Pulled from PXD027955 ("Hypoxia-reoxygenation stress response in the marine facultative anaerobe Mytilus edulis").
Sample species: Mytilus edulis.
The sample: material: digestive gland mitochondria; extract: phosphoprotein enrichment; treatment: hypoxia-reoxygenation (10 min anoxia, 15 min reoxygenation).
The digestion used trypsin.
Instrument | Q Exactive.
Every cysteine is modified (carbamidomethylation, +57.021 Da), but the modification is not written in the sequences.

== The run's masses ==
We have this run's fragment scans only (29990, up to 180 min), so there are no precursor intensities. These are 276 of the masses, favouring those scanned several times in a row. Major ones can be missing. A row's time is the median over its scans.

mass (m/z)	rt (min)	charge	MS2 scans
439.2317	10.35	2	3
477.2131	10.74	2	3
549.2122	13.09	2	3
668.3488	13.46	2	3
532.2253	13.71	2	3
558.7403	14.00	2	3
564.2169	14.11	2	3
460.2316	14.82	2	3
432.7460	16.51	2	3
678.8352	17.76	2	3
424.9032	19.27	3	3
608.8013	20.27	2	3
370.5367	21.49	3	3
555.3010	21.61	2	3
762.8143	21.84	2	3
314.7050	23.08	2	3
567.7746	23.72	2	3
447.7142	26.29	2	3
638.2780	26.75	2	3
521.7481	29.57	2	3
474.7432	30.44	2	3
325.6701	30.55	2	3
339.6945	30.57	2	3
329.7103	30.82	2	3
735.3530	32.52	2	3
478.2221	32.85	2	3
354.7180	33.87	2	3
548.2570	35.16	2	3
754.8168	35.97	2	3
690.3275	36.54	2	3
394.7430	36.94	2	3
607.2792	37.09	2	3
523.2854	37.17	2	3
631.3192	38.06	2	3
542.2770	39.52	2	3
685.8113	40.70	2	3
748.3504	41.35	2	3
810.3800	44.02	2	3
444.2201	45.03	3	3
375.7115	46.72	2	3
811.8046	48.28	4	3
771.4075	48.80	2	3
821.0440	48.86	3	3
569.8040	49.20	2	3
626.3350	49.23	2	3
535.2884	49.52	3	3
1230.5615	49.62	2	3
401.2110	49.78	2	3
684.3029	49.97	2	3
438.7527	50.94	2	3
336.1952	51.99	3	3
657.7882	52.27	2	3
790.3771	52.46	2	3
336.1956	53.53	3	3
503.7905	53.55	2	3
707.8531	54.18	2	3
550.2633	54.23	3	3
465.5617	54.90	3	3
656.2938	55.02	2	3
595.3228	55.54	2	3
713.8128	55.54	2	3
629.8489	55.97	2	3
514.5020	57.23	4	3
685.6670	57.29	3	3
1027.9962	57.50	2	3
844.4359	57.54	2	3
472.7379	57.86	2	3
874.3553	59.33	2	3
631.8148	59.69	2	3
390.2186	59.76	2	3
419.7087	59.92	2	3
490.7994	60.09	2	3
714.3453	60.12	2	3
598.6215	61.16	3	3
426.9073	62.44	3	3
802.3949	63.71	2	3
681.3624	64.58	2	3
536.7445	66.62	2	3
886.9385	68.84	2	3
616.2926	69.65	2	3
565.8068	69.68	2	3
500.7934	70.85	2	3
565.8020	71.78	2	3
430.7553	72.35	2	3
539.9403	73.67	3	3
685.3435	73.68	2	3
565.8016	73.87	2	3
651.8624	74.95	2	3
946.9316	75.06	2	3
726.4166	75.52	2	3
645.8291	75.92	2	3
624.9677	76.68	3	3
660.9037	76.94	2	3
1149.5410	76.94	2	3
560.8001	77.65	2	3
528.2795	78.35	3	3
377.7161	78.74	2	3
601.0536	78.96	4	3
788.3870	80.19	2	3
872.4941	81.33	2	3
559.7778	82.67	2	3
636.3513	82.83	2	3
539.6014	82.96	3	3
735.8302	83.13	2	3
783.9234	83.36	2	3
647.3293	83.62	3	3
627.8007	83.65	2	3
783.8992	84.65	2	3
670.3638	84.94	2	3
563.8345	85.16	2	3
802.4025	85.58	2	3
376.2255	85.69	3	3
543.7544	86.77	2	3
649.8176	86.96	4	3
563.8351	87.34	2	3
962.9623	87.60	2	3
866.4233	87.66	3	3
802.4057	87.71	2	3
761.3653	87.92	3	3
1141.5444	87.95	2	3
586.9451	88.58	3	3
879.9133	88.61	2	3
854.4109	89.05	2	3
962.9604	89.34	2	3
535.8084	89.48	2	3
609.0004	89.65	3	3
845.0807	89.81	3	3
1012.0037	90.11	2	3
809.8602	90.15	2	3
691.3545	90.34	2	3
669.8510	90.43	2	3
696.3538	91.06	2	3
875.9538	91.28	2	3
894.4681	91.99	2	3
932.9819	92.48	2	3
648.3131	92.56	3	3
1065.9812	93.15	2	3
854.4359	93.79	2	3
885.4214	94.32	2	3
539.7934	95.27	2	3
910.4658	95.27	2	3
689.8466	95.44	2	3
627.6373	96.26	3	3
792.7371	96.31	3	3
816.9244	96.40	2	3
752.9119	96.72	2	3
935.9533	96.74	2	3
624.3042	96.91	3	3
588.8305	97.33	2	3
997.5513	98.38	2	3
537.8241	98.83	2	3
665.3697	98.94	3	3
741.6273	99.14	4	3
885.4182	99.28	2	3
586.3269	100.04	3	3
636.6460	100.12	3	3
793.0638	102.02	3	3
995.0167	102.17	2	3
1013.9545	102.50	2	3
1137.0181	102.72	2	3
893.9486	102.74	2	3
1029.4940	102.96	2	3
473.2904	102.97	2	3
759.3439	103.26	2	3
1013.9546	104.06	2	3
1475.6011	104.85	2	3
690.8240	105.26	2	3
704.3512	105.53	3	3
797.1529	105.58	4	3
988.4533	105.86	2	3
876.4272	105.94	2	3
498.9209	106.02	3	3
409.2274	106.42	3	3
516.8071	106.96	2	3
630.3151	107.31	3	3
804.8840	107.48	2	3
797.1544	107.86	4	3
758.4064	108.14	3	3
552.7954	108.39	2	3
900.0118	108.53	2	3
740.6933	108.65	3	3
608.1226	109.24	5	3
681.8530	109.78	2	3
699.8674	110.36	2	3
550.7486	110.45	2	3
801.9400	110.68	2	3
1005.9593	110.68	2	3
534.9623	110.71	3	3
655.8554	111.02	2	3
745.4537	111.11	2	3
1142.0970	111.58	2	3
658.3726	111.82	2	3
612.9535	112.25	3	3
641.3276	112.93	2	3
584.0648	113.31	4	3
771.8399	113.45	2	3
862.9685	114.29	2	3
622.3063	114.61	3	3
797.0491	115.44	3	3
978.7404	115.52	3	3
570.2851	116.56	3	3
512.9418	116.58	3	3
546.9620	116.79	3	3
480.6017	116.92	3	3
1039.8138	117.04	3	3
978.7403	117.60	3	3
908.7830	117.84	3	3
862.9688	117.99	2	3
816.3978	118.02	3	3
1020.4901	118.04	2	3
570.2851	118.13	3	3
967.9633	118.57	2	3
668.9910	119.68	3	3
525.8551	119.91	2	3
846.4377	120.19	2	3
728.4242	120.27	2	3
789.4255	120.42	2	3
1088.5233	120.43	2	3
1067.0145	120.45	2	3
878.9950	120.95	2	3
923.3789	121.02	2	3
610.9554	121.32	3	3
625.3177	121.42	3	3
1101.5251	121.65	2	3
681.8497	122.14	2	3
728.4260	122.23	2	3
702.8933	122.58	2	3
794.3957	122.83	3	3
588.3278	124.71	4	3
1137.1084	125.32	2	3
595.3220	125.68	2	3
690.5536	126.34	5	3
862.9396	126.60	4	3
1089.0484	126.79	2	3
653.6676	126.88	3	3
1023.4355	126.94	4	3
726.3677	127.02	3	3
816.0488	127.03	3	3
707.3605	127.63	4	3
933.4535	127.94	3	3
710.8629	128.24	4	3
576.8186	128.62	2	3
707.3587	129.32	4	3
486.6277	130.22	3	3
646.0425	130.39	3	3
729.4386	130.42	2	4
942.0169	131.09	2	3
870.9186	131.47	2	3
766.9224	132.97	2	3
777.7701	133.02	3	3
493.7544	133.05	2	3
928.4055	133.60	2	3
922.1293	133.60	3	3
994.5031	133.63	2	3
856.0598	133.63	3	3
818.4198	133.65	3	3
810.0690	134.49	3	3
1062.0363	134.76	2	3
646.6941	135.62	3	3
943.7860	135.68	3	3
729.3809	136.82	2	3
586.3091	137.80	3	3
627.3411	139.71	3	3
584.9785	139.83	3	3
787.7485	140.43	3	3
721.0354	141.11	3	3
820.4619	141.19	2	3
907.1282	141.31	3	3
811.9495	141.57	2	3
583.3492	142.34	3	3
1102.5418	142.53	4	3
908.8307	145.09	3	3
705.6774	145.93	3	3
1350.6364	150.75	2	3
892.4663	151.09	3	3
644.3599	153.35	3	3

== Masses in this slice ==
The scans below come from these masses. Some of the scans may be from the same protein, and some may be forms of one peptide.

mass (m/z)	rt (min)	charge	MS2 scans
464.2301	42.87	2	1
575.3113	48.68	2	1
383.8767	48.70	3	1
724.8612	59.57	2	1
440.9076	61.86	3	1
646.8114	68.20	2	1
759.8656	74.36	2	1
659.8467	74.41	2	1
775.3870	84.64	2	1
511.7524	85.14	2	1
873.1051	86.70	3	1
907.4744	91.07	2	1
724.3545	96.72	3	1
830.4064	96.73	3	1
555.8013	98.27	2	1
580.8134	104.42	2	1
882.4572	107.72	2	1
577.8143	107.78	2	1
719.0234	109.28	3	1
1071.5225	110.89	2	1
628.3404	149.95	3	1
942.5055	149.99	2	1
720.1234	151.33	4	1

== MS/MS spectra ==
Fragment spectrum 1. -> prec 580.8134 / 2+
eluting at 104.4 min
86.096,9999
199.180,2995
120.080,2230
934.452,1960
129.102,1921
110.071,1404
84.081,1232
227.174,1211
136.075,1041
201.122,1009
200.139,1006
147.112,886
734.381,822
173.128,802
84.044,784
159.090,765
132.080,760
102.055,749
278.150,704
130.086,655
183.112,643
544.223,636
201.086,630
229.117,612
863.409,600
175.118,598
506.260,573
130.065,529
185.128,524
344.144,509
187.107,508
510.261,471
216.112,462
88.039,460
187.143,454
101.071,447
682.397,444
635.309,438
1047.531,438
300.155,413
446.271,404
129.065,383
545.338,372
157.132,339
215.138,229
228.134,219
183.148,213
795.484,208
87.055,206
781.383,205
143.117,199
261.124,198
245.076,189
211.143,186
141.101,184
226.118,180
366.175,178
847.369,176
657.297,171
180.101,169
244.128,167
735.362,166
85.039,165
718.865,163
Plausible peptides:
1. LLAEVEDIMK: 99%
Source protein: 26S proteasome non-ATPase regulatory subunit 6 (MEDL_13498, A0A8S3QT66)
Marked peaks: 147.112 (y1) | 278.150 (y2) | 506.260 (y4) | 635.309 (y5) | 734.381 (y6) | 863.409 (y7) | 934.452 (y8) | 1047.531 (y9) | 227.174 (b2) | 129.102 (y1-H2O) | 130.086 (y1-NH3) | 261.124 (y2-NH3) | 199.180 (a2) | 157.132 (int. LA-CO) | 185.128 (int. LA) | 201.086 (int. AE) | 201.122 (int. EV-CO) | 229.117 (int. EV) | 245.076 (int. ED) | 300.155 (int. AEV) | 344.144 (int. VED) | 84.044 (E-H2O immonium) | 84.081 (K-NH3 immonium) | 86.096 (L/I immonium) | 88.039 (D immonium) | 102.055 (E immonium)

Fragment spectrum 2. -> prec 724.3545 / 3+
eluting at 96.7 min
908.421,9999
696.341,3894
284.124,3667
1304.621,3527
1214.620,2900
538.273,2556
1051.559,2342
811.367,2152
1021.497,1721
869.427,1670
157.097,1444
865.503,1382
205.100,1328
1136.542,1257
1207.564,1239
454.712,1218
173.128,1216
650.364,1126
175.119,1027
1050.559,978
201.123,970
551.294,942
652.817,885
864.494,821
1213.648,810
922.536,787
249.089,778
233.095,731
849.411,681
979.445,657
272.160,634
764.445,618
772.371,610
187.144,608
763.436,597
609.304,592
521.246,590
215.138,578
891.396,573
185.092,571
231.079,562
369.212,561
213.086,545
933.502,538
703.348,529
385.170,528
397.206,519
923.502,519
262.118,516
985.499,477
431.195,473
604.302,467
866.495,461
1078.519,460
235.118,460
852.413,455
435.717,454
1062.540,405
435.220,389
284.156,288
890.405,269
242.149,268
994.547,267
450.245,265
Plausible peptides:
1. SLM[+15.9949]TFGLTPADLPDSAPHER: 99%
Source protein: DML1/Misato tubulin domain-containing protein (MEDL_17488, A0A8S3R4I2)
Marked peaks: 175.119 (y1) | 538.273 (y4) | 609.304 (y5) | 696.341 (y6) | 811.367 (y7) | 908.421 (y8) | 454.712 (y8 2+) | 1021.497 (y9) | 1136.542 (y10) | 1207.564 (y11) | 1304.621 (y12) | 652.817 (y12 2+) | 703.348 (y13 2+) | 201.123 (b2) | 521.246 (y4-NH3) | 890.405 (y8-H2O) | 891.396 (y8-NH3) | 431.195 (b4-H2O) | 849.411 (b8-H2O) | 173.128 (a2) | 185.092 (int. PD-CO) | 187.144 (int. LT-CO) | 213.086 (int. PD) | 215.138 (int. LT) | 231.079 (int. M[+15.9949]T-H2O) | 235.118 (int. PH) | 249.089 (int. M[+15.9949]T) | 272.160 (int. GLT) | 284.124 (int. PAD) | 369.212 (int. GLTP) | 385.170 (int. TPAD) | 397.206 (int. PADL)

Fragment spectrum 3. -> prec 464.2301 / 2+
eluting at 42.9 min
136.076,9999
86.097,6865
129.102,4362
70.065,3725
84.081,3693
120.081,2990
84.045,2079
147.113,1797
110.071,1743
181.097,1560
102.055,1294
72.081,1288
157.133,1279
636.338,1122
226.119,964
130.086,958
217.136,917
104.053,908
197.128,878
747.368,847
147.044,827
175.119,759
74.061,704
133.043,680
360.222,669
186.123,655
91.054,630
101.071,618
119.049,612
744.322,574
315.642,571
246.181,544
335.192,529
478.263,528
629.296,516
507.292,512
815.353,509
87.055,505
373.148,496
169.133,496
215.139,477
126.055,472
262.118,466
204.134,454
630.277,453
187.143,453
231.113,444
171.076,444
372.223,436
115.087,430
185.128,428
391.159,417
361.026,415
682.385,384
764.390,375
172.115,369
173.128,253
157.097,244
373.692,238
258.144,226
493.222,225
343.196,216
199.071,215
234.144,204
Plausible peptides:
1. YQEFNVK: 90%
Source protein: PON (MEDL_25814, A0A8S3RUJ2)
Marked peaks: 147.113 (y1) | 246.181 (y2) | 360.222 (y3) | 507.292 (y4) | 636.338 (y5) | 764.390 (y6) | 129.102 (y1-H2O) | 130.086 (y1-NH3) | 343.196 (y3-NH3) | 747.368 (y6-NH3) | 373.692 (y6-H2O 2+) | 373.148 (int. EFN-H2O) | 391.159 (int. EFN) | 72.081 (V immonium) | 84.045 (E-H2O immonium) | 84.081 (K-NH3 immonium) | 87.055 (N immonium) | 101.071 (Q immonium) | 102.055 (E immonium) | 120.081 (F immonium) | 136.076 (Y immonium)

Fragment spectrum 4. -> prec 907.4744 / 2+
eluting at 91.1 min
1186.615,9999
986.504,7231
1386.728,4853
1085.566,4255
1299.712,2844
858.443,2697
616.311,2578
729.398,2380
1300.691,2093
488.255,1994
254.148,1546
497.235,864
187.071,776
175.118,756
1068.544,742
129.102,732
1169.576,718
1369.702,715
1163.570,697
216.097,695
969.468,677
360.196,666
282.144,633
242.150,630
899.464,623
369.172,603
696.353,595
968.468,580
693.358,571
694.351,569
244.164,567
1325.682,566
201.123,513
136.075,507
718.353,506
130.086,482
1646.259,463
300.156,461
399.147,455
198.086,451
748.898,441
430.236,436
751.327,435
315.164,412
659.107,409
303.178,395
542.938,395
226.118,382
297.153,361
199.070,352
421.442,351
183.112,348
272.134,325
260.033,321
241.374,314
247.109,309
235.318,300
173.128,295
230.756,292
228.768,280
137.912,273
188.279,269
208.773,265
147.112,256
Plausible peptides:
1. DTLAIRDNSVITEPNR: 90%
Source protein: KRAB (MEDL_29088, A0A8S3SAC1)
Marked peaks: 175.118 (y1) | 616.311 (y5) | 729.398 (y6) | 1300.691 (y11) | 899.464 (b8) | 986.504 (b9) | 1085.566 (b10) | 1299.712 (b12) | 272.134 (y2-NH3) | 199.070 (b2-H2O) | 968.468 (b9-H2O) | 969.468 (b9-NH3) | 1068.544 (b10-NH3)

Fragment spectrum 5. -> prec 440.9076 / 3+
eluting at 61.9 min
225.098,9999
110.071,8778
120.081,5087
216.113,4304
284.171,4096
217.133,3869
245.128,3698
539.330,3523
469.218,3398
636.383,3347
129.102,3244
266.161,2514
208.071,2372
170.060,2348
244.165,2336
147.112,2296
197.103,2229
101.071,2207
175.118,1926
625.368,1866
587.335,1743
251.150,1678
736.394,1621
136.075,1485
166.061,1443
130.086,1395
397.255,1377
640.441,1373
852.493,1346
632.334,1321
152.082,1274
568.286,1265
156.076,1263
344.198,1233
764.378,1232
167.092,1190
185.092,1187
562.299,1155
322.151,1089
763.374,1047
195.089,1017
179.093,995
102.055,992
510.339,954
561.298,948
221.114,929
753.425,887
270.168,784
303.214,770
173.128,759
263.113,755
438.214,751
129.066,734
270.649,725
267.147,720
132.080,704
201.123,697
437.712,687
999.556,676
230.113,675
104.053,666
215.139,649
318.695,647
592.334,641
Plausible peptides:
1. SHPFVQDLLHK: 99%
Source protein: Coatomer subunit epsilon (MEDL_60325, A0A8S3V1B0)
Marked peaks: 147.112 (y1) | 284.171 (y2) | 397.255 (y3) | 510.339 (y4) | 625.368 (y5) | 753.425 (y6) | 852.493 (y7) | 999.556 (y8) | 225.098 (b2) | 322.151 (b3) | 469.218 (b4) | 568.286 (b5) | 129.102 (y1-H2O) | 130.086 (y1-NH3) | 266.161 (y2-H2O) | 267.147 (y2-NH3) | 736.394 (y6-NH3) | 197.103 (a2) | 217.133 (int. PF-CO) | 245.128 (int. PF) | 251.150 (int. LH) | 344.198 (int. PFV) | 101.071 (Q immonium) | 110.071 (H immonium) | 120.081 (F immonium)

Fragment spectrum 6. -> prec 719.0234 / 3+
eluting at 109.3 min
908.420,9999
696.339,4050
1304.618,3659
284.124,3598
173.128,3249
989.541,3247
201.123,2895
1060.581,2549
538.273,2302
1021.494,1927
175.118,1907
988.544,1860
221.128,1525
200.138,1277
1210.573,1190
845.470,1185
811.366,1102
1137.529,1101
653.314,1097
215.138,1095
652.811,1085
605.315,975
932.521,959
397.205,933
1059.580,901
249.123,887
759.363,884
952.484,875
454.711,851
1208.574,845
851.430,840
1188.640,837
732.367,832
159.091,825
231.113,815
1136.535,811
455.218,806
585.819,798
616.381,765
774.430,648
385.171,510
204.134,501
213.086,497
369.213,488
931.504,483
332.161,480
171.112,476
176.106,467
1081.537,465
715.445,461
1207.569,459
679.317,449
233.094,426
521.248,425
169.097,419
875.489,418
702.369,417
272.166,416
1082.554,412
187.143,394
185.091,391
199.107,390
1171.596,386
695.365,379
Against scan 2, this peptide measures about 15.99 Da lighter. Shared peaks include that scan's y7, y8, y8 2+, y9, y10, y11, y12 and y12 2+.
Plausible peptides:
1. SLMTFGLTPADLPDSAPHER: 99%
Source protein: DML1/Misato tubulin domain-containing protein (MEDL_17488, A0A8S3R4I2)
Marked peaks: 175.118 (y1) | 538.273 (y4) | 696.339 (y6) | 811.366 (y7) | 908.420 (y8) | 454.711 (y8 2+) | 1021.494 (y9) | 1136.535 (y10) | 1207.569 (y11) | 1304.618 (y12) | 652.811 (y12 2+) | 201.123 (b2) | 332.161 (b3) | 851.430 (b8) | 521.248 (y4-NH3) | 679.317 (y6-NH3) | 732.367 (b7-H2O) | 173.128 (a2) | 169.097 (int. PA) | 171.112 (int. GL) | 185.091 (int. PD-CO) | 187.143 (int. LT-CO) | 199.107 (int. TP) | 213.086 (int. PD) | 215.138 (int. LT) | 221.128 (int. TF-CO) | 231.113 (int. TF-H2O) | 233.094 (int. MT) | 249.123 (int. TF) | 284.124 (int. PAD) | 369.213 (int. GLTP) | 385.171 (int. TPAD) | 397.205 (int. PADL) | 653.314 (y12 2+ 13C) | 1137.529 (y10 13C)

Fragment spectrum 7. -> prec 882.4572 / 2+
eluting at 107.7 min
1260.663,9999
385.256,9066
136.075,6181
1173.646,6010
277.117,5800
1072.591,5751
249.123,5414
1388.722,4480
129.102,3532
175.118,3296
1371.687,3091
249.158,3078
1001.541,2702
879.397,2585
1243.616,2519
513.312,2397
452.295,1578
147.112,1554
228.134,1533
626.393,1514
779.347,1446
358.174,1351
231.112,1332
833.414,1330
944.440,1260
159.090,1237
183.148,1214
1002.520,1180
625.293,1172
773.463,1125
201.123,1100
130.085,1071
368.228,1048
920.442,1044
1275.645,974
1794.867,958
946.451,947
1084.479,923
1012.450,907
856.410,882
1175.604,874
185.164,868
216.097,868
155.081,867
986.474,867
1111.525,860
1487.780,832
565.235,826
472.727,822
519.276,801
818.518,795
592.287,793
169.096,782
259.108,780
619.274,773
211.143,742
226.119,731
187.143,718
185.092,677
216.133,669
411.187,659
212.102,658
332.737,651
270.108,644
Plausible peptides:
1. EFVQSTANNFLQPLR: 99%
Source protein: SH3GLB1 (MEDL_7287, A0A8S3Q6M9)
Marked peaks: 175.118 (y1) | 385.256 (y3) | 513.312 (y4) | 626.393 (y5) | 773.463 (y6) | 1001.541 (y8) | 1072.591 (y9) | 1173.646 (y10) | 1260.663 (y11) | 1388.722 (y12) | 1487.780 (y13) | 277.117 (b2) | 368.228 (y3-NH3) | 1371.687 (y12-NH3) | 259.108 (b2-H2O) | 358.174 (b3-H2O) | 249.123 (a2) | 183.148 (int. PL-CO) | 211.143 (int. PL) | 216.097 (int. QS) | 226.119 (int. QP) | 228.134 (int. VQ)

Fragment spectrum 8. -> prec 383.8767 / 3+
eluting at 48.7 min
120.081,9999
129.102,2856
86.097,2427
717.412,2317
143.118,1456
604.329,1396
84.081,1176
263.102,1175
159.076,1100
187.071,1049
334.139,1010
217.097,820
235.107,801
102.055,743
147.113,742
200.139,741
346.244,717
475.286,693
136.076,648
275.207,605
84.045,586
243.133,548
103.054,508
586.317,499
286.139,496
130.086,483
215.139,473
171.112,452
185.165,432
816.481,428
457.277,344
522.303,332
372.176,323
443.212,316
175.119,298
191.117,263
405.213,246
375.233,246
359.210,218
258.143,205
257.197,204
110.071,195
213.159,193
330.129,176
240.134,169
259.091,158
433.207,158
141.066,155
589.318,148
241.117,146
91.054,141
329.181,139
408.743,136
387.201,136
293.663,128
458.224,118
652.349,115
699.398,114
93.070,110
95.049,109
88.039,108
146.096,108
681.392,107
Plausible peptides:
1. FDAVLEEAKK: 99%
Source protein: hydroxymethylglutaryl-CoA lyase (MEDL_30552, A0A8S3SFH5)
Marked peaks: 147.113 (y1) | 275.207 (y2) | 346.244 (y3) | 475.286 (y4) | 604.329 (y5) | 717.412 (y6) | 359.210 (y6 2+) | 816.481 (y7) | 408.743 (y7 2+) | 263.102 (b2) | 334.139 (b3) | 433.207 (b4) | 129.102 (y1-H2O) | 130.086 (y1-NH3) | 257.197 (y2-H2O) | 457.277 (y4-H2O) | 586.317 (y5-H2O) | 293.663 (y5-H2O 2+) | 699.398 (y6-H2O) | 235.107 (a2) | 405.213 (a4) | 143.118 (int. AV-CO) | 159.076 (int. DA-CO) | 171.112 (int. AV) | 185.165 (int. VL-CO) | 187.071 (int. DA) | 200.139 (int. AK) | 213.159 (int. VL) | 215.139 (int. LE-CO) | 243.133 (int. LE) | 259.091 (int. EE) | 286.139 (int. DAV) | 329.181 (int. EAK) | 330.129 (int. EEA) | 372.176 (int. LEE) | 443.212 (int. LEEA) | 458.224 (int. EEAK) | 84.045 (E-H2O immonium) | 84.081 (K-NH3 immonium) | 86.097 (L/I immonium) | 88.039 (D immonium) | 102.055 (E immonium) | 120.081 (F immonium)

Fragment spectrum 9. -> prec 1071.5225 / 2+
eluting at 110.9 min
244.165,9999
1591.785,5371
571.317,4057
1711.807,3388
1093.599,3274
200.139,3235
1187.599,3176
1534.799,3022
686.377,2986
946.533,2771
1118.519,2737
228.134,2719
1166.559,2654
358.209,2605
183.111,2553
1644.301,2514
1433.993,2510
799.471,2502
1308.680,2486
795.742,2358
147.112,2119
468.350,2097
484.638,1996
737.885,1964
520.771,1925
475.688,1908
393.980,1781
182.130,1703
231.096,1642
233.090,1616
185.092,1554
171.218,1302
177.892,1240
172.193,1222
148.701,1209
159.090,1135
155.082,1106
Plausible peptides:
1. QVYCGPESQFFLTNLNPK: 99%
Source protein: Fibronectin type-III domain-containing protein 3A,Fibronectin type-III domain-containing protein 3a (MEDL_8284, A0A8S3QI16)
Marked peaks: 147.112 (y1) | 244.165 (y2) | 358.209 (y3) | 686.377 (y6) | 799.471 (y7) | 946.533 (y8) | 1093.599 (y9) | 1308.680 (y11) | 1534.799 (y13) | 1591.785 (y14) | 228.134 (b2) | 200.139 (a2) | 155.082 (int. GP)

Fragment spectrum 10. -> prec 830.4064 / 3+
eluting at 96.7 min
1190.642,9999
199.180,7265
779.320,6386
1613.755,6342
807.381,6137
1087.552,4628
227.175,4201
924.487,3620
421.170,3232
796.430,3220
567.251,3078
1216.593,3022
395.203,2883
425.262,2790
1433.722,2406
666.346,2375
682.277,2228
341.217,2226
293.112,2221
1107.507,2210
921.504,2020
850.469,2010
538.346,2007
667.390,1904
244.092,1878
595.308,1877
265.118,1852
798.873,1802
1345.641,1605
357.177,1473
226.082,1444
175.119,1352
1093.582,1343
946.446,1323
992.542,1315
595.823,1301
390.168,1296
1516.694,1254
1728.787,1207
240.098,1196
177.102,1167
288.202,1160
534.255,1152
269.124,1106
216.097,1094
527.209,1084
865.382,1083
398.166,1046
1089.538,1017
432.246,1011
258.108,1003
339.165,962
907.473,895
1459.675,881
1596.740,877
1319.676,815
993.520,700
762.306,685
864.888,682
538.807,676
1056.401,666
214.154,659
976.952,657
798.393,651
Plausible peptides:
1. IIYEQIDPGNEEYQEEIHLR selected as M+1: 99%
Source protein: Uncharacterized protein (MEDL_13416, A0A8S3QPY0)
Marked peaks: 175.119 (y1) | 288.202 (y2) | 425.262 (y3) | 538.346 (y4) | 667.390 (y5) | 796.430 (y6) | 924.487 (y7) | 1087.552 (y8) | 1216.593 (y9) | 1345.641 (y10) | 1459.675 (y11) | 1516.694 (y12) | 1613.755 (y13) | 807.381 (y13 2+) | 1728.787 (y14) | 864.888 (y14 2+) | 227.175 (b2) | 1596.740 (y13-NH3) | 798.873 (y13-NH3 2+) | 976.952 (y16-NH3 2+) | 199.180 (a2) | 216.097 (int. NE-CO) | 226.082 (int. NE-H2O) | 240.098 (int. EQ-H2O) | 244.092 (int. NE) | 258.108 (int. EQ) | 265.118 (int. YE-CO) | 269.124 (int. PGN) | 293.112 (int. YE) | 357.177 (int. QID) | 398.166 (int. PGNE) | 421.170 (int. YEQ) | 527.209 (int. PGNEE) | 534.255 (int. IYEQ) | 865.382 (y14 2+ 13C)

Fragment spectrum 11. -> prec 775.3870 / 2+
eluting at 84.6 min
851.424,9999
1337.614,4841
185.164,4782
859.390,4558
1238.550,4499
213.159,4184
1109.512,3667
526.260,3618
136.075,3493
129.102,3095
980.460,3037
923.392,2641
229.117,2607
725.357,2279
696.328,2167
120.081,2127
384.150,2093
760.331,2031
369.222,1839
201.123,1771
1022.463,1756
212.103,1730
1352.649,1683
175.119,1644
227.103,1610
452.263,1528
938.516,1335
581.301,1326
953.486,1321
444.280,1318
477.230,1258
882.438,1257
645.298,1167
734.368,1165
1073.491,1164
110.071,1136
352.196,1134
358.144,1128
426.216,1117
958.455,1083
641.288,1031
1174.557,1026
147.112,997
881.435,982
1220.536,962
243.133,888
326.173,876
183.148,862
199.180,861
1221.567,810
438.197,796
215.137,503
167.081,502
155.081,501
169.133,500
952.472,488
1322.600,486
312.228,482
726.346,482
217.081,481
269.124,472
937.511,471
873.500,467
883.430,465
Plausible peptides:
1. LVVEEEPLDYTSR: 90%
Source protein: EF-hand domain-containing protein (MEDL_57602, A0A8S3UHL9)
Marked peaks: 175.119 (y1) | 526.260 (y4) | 641.288 (y5) | 851.424 (y7) | 426.216 (y7 2+) | 980.460 (y8) | 1109.512 (y9) | 1238.550 (y10) | 1337.614 (y11) | 213.159 (b2) | 312.228 (b3) | 1220.536 (y10-H2O) | 185.164 (a2) | 201.123 (int. VE-CO) | 227.103 (int. EP) | 229.117 (int. VE) | 136.075 (Y immonium)

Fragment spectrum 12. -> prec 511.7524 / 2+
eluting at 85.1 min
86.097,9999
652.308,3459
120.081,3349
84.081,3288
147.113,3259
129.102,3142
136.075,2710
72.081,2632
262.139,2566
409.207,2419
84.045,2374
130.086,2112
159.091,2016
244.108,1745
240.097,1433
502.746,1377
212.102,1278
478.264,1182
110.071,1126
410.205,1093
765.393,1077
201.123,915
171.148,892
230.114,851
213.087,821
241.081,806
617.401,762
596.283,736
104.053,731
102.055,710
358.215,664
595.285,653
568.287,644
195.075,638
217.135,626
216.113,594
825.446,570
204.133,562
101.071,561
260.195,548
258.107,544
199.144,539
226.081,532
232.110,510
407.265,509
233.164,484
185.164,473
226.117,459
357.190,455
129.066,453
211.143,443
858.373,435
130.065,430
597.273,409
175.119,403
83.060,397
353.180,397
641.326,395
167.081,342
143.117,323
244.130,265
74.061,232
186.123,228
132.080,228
Plausible peptides:
1. QEIGWFDK: 99%
Source protein: ABCB1 (MEDL_34755, A0A8S3SME4)
Marked peaks: 147.113 (y1) | 262.139 (y2) | 409.207 (y3) | 595.285 (y4) | 652.308 (y5) | 765.393 (y6) | 258.107 (b2) | 129.102 (y1-H2O) | 130.086 (y1-NH3) | 244.130 (y2-H2O) | 240.097 (b2-H2O) | 241.081 (b2-NH3) | 353.180 (b3-H2O) | 410.205 (b4-H2O) | 596.283 (b5-H2O) | 858.373 (b7-H2O) | 101.071 (a1) | 230.114 (a2) | 502.746 (precursor-H2O 2+) | 216.113 (int. GW-CO) | 244.108 (int. GW) | 357.190 (int. IGW) | 84.045 (E-H2O immonium) | 84.081 (K-NH3 immonium) | 86.097 (L/I immonium) | 102.055 (E immonium) | 120.081 (F immonium) | 159.091 (W immonium)

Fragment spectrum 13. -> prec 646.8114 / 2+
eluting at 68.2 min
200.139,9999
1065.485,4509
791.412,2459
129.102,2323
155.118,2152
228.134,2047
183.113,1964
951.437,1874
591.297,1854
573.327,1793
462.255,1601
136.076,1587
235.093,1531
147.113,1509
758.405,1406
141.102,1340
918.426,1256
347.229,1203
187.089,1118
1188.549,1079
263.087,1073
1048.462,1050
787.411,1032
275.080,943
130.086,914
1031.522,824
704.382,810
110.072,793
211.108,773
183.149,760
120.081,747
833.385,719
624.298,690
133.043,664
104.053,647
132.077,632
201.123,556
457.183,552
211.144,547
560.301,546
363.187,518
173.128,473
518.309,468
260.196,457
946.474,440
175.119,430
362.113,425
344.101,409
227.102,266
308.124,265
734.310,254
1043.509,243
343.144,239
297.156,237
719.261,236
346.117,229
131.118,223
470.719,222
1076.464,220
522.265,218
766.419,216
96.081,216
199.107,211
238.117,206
Plausible peptides:
1. NINCSIEDSLK: 99%
Source protein: hydroxymethylglutaryl-CoA lyase (MEDL_30552, A0A8S3SFH5)
Marked peaks: 147.113 (y1) | 260.196 (y2) | 347.229 (y3) | 462.255 (y4) | 591.297 (y5) | 704.382 (y6) | 791.412 (y7) | 951.437 (y8) | 1065.485 (y9) | 228.134 (b2) | 129.102 (y1-H2O) | 130.086 (y1-NH3) | 1048.462 (y9-NH3) | 211.108 (b2-NH3) | 200.139 (a2) | 173.128 (int. SI-CO) | 183.113 (int. SI-H2O) | 201.123 (int. SI) | 275.080 (int. NC) | 344.101 (int. NCS-H2O) | 362.113 (int. NCS) | 133.043 (C(cam) immonium)

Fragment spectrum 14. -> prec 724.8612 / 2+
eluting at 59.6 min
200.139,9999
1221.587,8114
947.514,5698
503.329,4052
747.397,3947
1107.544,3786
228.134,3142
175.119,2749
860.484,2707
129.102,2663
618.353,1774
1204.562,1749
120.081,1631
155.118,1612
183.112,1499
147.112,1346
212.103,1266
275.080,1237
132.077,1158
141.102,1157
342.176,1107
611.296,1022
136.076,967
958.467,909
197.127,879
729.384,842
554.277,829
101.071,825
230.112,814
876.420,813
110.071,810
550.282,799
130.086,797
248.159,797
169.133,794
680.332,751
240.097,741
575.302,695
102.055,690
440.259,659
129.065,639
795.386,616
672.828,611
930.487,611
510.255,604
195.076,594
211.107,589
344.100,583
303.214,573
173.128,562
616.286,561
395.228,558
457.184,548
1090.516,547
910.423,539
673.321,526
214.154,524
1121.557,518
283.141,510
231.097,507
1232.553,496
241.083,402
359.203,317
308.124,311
Compared with scan 13, the neutral mass is about 156.10 Da heavier. Recurring here: that scan's b2. Moved by the same mass: that scan's y1 to 303.214 (y2 here), y3 to 503.329 (y4 here), y4 to 618.353 (y5 here), y5 to 747.397 (y6 here), y6 to 860.484 (y7 here).
Plausible peptides:
1. NINCSIEDSLKR: 99%
Source protein: hydroxymethylglutaryl-CoA lyase (MEDL_30552, A0A8S3SFH5)
Marked peaks: 175.119 (y1) | 303.214 (y2) | 503.329 (y4) | 618.353 (y5) | 747.397 (y6) | 860.484 (y7) | 947.514 (y8) | 1107.544 (y9) | 554.277 (y9 2+) | 1221.587 (y10) | 611.296 (y10 2+) | 228.134 (b2) | 342.176 (b3) | 729.384 (y6-H2O) | 930.487 (y8-NH3) | 1090.516 (y9-NH3) | 1204.562 (y10-NH3) | 211.107 (b2-NH3) | 200.139 (a2) | 275.080 (int. NC) | 102.055 (E immonium)

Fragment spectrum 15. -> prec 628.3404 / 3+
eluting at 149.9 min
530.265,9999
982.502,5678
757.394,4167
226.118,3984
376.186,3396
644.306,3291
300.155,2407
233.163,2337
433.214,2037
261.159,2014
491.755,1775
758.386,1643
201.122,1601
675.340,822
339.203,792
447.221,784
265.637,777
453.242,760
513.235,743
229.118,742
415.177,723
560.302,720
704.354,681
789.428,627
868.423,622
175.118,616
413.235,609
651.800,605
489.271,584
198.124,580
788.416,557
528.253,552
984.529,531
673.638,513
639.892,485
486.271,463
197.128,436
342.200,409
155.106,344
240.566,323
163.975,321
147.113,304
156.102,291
Plausible peptides:
1. FLDIADLIPQLNPGGSGR: 99%
Source protein: EF-hand domain-containing protein (MEDL_57602, A0A8S3UHL9)
Marked peaks: 175.118 (y1) | 433.214 (y5) | 530.265 (y6) | 265.637 (y6 2+) | 644.306 (y7) | 757.394 (y8) | 982.502 (y10) | 491.755 (y10 2+) | 261.159 (b2) | 376.186 (b3) | 489.271 (b4) | 560.302 (b5) | 675.340 (b6) | 788.416 (b7) | 513.235 (y6-NH3) | 868.423 (y9-NH3) | 233.163 (a2) | 198.124 (int. PQ-CO) | 201.122 (int. LD-CO) | 226.118 (int. PQ) | 229.118 (int. LD) | 300.155 (int. DIA) | 339.203 (int. IPQ) | 342.200 (int. LDI) | 413.235 (int. LDIA) | 453.242 (int. PQLN)

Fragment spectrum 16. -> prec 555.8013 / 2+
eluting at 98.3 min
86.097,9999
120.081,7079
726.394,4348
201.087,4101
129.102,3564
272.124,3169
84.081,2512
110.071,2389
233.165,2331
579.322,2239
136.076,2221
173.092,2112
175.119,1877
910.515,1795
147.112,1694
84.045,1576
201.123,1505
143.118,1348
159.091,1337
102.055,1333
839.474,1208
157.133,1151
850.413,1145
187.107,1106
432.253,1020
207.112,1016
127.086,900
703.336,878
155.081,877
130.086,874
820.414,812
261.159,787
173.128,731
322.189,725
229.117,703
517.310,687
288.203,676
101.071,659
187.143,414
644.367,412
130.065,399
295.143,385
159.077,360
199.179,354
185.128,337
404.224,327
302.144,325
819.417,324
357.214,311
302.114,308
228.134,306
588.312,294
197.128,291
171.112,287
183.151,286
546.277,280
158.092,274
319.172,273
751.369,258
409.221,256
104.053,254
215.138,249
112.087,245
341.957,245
Plausible peptides:
1. EAALFEFRK: 95%
Source protein: Vacuolar protein sorting-associated protein 45 (MEDL_27866, A0A8S3RYV7)
Marked peaks: 147.112 (y1) | 579.322 (y4) | 726.394 (y5) | 839.474 (y6) | 910.515 (y7) | 201.087 (b2) | 272.124 (b3) | 129.102 (y1-H2O) | 130.086 (y1-NH3) | 102.055 (a1) | 173.092 (a2) | 157.133 (int. AL-CO) | 185.128 (int. AL) | 233.165 (int. LF-CO) | 261.159 (int. LF) | 84.045 (E-H2O immonium) | 84.081 (K-NH3 immonium) | 86.097 (L/I immonium) | 112.087 (R-NH3 immonium) | 120.081 (F immonium)

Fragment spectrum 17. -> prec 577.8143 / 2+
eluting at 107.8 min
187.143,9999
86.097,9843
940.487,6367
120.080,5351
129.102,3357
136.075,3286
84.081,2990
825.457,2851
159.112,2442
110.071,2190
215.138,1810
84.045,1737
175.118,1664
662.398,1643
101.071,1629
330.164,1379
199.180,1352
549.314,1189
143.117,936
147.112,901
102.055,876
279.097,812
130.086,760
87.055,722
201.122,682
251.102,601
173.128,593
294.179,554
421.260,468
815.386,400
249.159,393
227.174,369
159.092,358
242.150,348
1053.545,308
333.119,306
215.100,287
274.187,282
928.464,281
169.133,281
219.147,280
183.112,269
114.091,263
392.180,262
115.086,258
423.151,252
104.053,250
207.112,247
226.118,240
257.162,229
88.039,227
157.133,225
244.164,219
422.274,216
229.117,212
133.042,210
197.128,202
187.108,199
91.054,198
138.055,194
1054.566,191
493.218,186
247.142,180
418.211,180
Plausible peptides:
1. TLDYLQFVR: 99%
Source protein: EF-hand domain-containing protein (MEDL_57602, A0A8S3UHL9)
Marked peaks: 175.118 (y1) | 274.187 (y2) | 421.260 (y3) | 549.314 (y4) | 662.398 (y5) | 825.457 (y6) | 940.487 (y7) | 215.138 (b2) | 330.164 (b3) | 257.162 (y2-NH3) | 197.128 (b2-H2O) | 187.143 (a2) | 201.122 (int. LD-CO) | 219.147 (int. FV-CO) | 229.117 (int. LD) | 242.150 (int. LQ) | 247.142 (int. FV) | 251.102 (int. DY-CO) | 279.097 (int. DY) | 392.180 (int. LDY) | 84.045 (Q-NH3 immonium) | 86.097 (L/I immonium) | 88.039 (D immonium) | 101.071 (Q immonium) | 120.080 (F immonium) | 136.075 (Y immonium)

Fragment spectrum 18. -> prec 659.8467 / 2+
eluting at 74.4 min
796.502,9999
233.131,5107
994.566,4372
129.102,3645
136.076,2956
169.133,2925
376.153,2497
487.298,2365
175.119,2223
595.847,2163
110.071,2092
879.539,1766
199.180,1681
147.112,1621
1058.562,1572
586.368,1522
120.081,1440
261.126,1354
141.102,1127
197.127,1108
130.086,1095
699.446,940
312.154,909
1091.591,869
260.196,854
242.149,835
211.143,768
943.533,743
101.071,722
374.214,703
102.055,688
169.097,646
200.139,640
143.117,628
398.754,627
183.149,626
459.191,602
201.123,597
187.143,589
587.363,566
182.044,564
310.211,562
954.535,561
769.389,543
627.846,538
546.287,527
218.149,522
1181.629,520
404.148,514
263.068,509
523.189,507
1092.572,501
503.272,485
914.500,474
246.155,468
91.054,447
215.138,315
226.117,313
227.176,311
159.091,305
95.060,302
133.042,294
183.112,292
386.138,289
Plausible peptides:
1. M[+15.9949]IDM[+15.9949]PLVLQAR: 99%
Source protein: Citramalyl-CoA lyase, mitochondrial (MEDL_57689, A0A8S3US95)
Marked peaks: 175.119 (y1) | 246.155 (y2) | 374.214 (y3) | 487.298 (y4) | 586.368 (y5) | 699.446 (y6) | 796.502 (y7) | 398.754 (y7 2+) | 943.533 (y8) | 1058.562 (y9) | 261.126 (b2) | 376.153 (b3) | 523.189 (b4) | 879.539 (y8-CH4SO) | 994.566 (y9-CH4SO) | 197.127 (b2-CH4SO) | 312.154 (b3-CH4SO) | 459.191 (b4-CH4SO) | 233.131 (a2) | 627.846 (precursor-CH4SO 2+) | 310.211 (int. PLV) | 101.071 (Q immonium)

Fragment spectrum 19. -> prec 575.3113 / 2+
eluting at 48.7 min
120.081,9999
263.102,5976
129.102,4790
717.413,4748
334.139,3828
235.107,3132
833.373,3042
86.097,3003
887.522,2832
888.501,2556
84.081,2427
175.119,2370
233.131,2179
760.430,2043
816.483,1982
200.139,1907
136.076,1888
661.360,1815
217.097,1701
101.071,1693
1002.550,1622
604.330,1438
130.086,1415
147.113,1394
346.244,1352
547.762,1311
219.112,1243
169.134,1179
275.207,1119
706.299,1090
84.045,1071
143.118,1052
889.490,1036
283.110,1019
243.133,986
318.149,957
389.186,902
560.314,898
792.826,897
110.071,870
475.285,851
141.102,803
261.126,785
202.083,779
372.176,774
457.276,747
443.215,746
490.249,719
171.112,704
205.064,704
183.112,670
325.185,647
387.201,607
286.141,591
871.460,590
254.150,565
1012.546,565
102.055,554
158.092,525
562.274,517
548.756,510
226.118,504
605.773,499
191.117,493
Same neutral mass as scan 8, in a different charge state and at about the same time. Recurring here: scan 8's b3, y1, y2, y3, y4, y5, y6 and y7.
Plausible peptides:
1. FDAVLEEAKK: 99%
Source protein: hydroxymethylglutaryl-CoA lyase (MEDL_30552, A0A8S3SFH5)
Marked peaks: 147.113 (y1) | 275.207 (y2) | 346.244 (y3) | 475.285 (y4) | 604.330 (y5) | 717.413 (y6) | 816.483 (y7) | 887.522 (y8) | 1002.550 (y9) | 263.102 (b2) | 334.139 (b3) | 129.102 (y1-H2O) | 130.086 (y1-NH3) | 457.276 (y4-H2O) | 235.107 (a2) | 143.118 (int. AV-CO) | 171.112 (int. AV) | 200.139 (int. AK) | 243.133 (int. LE) | 286.141 (int. DAV) | 372.176 (int. LEE) | 443.215 (int. LEEA) | 84.045 (E-H2O immonium) | 84.081 (K-NH3 immonium) | 86.097 (L/I immonium) | 102.055 (E immonium) | 120.081 (F immonium)

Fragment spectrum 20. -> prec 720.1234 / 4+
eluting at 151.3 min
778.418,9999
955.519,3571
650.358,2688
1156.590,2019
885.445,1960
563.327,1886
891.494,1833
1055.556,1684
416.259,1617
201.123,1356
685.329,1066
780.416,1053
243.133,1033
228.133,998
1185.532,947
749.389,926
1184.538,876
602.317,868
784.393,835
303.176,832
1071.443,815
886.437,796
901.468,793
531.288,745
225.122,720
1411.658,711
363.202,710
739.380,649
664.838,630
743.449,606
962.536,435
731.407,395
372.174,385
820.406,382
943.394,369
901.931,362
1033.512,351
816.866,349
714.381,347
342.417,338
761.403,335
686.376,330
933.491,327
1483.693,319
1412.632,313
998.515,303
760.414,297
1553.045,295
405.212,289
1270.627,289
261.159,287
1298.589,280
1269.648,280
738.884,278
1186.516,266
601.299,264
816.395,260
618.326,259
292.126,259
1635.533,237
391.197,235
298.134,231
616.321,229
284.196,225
Plausible peptides:
1. VAGYLNLAADAAHNFTDGLAIGASFLAGR selected as M+1: 85%
Source protein: SLC39A7 (MEDL_18803, A0A8S3R576)
Marked peaks: 303.176 (y3) | 416.259 (y4) | 563.327 (y5) | 650.358 (y6) | 778.418 (y8) | 891.494 (y9) | 962.536 (y10) | 228.133 (b3) | 391.197 (b4) | 618.326 (b6) | 731.407 (b7) | 601.299 (b6-NH3) | 714.381 (b7-NH3) | 363.202 (a4) | 261.159 (int. FL) | 292.126 (int. AGY) | 405.212 (int. AGYL)

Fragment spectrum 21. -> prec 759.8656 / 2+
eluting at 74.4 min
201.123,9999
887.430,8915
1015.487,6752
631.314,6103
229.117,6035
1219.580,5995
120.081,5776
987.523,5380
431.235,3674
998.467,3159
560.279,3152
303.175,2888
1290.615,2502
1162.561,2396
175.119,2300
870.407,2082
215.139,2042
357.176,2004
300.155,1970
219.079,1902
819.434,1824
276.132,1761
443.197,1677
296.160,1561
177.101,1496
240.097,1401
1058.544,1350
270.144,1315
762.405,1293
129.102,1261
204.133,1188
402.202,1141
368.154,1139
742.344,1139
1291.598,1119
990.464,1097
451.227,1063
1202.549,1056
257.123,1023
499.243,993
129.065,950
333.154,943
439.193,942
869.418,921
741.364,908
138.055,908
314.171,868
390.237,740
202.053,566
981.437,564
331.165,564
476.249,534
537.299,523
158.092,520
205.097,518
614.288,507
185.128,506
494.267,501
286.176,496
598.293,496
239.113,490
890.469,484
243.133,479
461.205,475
Plausible peptides:
1. DLAGFQQQAEQGAR: 99%
Source protein: Citramalyl-CoA lyase, mitochondrial (MEDL_57689, A0A8S3US95)
Marked peaks: 175.119 (y1) | 303.175 (y3) | 431.235 (y4) | 560.279 (y5) | 631.314 (y6) | 887.430 (y8) | 1015.487 (y9) | 1162.561 (y10) | 1219.580 (y11) | 1290.615 (y12) | 229.117 (b2) | 300.155 (b3) | 357.176 (b4) | 158.092 (y1-NH3) | 741.364 (y7-H2O) | 869.418 (y8-H2O) | 998.467 (y9-NH3) | 499.243 (y9-H2O 2+) | 1202.549 (y11-NH3) | 614.288 (b6-H2O) | 742.344 (b7-H2O) | 870.407 (b8-H2O) | 201.123 (a2) | 129.065 (int. AG) | 177.101 (int. GF-CO) | 185.128 (int. LA) | 205.097 (int. GF) | 257.123 (int. QQ) | 276.132 (int. FQ) | 333.154 (int. GFQ) | 120.081 (F immonium)

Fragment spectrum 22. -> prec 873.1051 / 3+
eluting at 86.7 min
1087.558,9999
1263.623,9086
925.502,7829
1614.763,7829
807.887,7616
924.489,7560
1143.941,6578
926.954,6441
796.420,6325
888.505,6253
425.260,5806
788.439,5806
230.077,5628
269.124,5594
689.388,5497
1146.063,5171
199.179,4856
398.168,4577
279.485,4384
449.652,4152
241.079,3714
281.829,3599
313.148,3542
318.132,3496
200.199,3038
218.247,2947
Plausible peptides:
1. KIIYEQIDPGNEEYQEEIHLR selected as M+1: 90%
Source protein: Uncharacterized protein (MEDL_13416, A0A8S3QPY0)
Marked peaks: 425.260 (y3) | 796.420 (y6) | 924.489 (y7) | 1087.558 (y8) | 888.505 (b7) | 269.124 (int. PGN) | 398.168 (int. PGNE)

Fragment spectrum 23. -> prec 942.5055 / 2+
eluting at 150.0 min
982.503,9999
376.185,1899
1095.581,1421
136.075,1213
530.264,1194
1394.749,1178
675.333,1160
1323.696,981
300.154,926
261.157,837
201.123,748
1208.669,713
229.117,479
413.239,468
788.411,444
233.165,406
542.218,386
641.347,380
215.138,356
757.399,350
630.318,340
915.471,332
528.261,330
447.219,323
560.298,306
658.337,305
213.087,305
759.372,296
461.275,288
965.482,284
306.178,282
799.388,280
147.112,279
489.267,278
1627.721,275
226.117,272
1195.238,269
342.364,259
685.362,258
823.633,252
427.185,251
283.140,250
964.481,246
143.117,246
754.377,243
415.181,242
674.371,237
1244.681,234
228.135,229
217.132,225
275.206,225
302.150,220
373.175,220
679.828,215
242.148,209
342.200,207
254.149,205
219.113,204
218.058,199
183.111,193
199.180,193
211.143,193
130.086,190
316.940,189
Plausible peptides:
1. FLDIADLIPQLNPGGSGR selected as M+1: 99%
Source protein: EF-hand domain-containing protein (MEDL_57602, A0A8S3UHL9)
Marked peaks: 530.264 (y6) | 757.399 (y8) | 982.503 (y10) | 1095.581 (y11) | 1208.669 (y12) | 1323.696 (y13) | 1394.749 (y14) | 261.157 (b2) | 376.185 (b3) | 489.267 (b4) | 560.298 (b5) | 675.333 (b6) | 788.411 (b7) | 302.150 (y3-NH3) | 964.481 (y10-H2O) | 965.482 (y10-NH3) | 233.165 (a2) | 461.275 (a4) | 201.123 (int. LD-CO) | 211.143 (int. IP) | 226.117 (int. PQ) | 228.135 (int. LN) | 229.117 (int. LD) | 242.148 (int. QL) | 300.154 (int. DIA) | 342.200 (int. LDI) | 413.239 (int. LDIA) | 415.181 (int. DIAD)

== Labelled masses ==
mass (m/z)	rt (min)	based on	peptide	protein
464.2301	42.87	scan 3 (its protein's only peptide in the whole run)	YQEFNVK	PON (A0A8S3RUJ2) (rests on one peptide)
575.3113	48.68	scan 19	FDAVLEEAKK	hydroxymethylglutaryl-CoA lyase (A0A8S3SFH5)
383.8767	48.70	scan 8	FDAVLEEAKK	hydroxymethylglutaryl-CoA lyase (A0A8S3SFH5)
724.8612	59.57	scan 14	NINCSIEDSLKR	hydroxymethylglutaryl-CoA lyase (A0A8S3SFH5)
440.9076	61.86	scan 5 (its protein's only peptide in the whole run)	SHPFVQDLLHK	Coatomer subunit epsilon (A0A8S3V1B0) (rests on one peptide)
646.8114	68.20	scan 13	NINCSIEDSLK	hydroxymethylglutaryl-CoA lyase (A0A8S3SFH5)
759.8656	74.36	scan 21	DLAGFQQQAEQGAR	Citramalyl-CoA lyase, mitochondrial (A0A8S3US95)
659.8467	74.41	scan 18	M[+15.9949]IDM[+15.9949]PLVLQAR	Citramalyl-CoA lyase, mitochondrial (A0A8S3US95)
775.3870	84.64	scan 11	LVVEEEPLDYTSR	EF-hand domain-containing protein (A0A8S3UHL9)
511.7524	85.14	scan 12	QEIGWFDK	ABCB1 (A0A8S3SME4)
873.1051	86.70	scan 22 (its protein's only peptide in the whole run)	KIIYEQIDPGNEEYQEEIHLR selected as M+1	Uncharacterized protein (A0A8S3QPY0) (rests on one peptide)
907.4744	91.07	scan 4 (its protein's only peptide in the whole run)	DTLAIRDNSVITEPNR	KRAB (A0A8S3SAC1) (rests on one peptide)
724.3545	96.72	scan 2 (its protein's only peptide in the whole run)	SLM[+15.9949]TFGLTPADLPDSAPHER	DML1/Misato tubulin domain-containing protein (A0A8S3R4I2) (rests on one peptide)
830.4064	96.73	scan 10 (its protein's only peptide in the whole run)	IIYEQIDPGNEEYQEEIHLR selected as M+1	Uncharacterized protein (A0A8S3QPY0) (rests on one peptide)
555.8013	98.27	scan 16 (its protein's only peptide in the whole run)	EAALFEFRK	Vacuolar protein sorting-associated protein 45 (A0A8S3RYV7) (rests on one peptide)
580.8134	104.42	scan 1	LLAEVEDIMK	26S proteasome non-ATPase regulatory subunit 6 (A0A8S3QT66)
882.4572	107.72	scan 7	EFVQSTANNFLQPLR	SH3GLB1 (A0A8S3Q6M9)
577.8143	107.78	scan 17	TLDYLQFVR	EF-hand domain-containing protein (A0A8S3UHL9)
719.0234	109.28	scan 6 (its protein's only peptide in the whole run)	SLMTFGLTPADLPDSAPHER	DML1/Misato tubulin domain-containing protein (A0A8S3R4I2) (rests on one peptide)
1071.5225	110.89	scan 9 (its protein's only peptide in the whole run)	QVYCGPESQFFLTNLNPK	Fibronectin type-III domain-containing protein 3A,Fibronectin type-III domain-containing protein 3a (A0A8S3QI16) (rests on one peptide)
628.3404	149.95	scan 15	FLDIADLIPQLNPGGSGR	EF-hand domain-containing protein (A0A8S3UHL9)
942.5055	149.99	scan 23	FLDIADLIPQLNPGGSGR selected as M+1	EF-hand domain-containing protein (A0A8S3UHL9)
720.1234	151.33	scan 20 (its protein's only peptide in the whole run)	VAGYLNLAADAAHNFTDGLAIGASFLAGR selected as M+1	SLC39A7 (A0A8S3R576) (rests on one peptide)

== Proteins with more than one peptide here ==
- Scans 8, 13, 14 and 19: 3 peptides of hydroxymethylglutaryl-CoA lyase (MEDL_30552, A0A8S3SFH5). These scans cover residues 137-158 of its 330 residues.
- Scans 10 and 22: 2 peptides of Uncharacterized protein (MEDL_13416, A0A8S3QPY0). These scans cover residues 103-123 of its 161 residues.
- Scans 11, 15, 17 and 23: 3 peptides of EF-hand domain-containing protein (MEDL_57602, A0A8S3UHL9). These scans cover residues 31-48, 377-389 and 463-471 of its 713 residues.
- Scans 18 and 21: 2 peptides of Citramalyl-CoA lyase, mitochondrial (MEDL_57689, A0A8S3US95). These scans cover residues 348-361 and 416-426 of its 438 residues.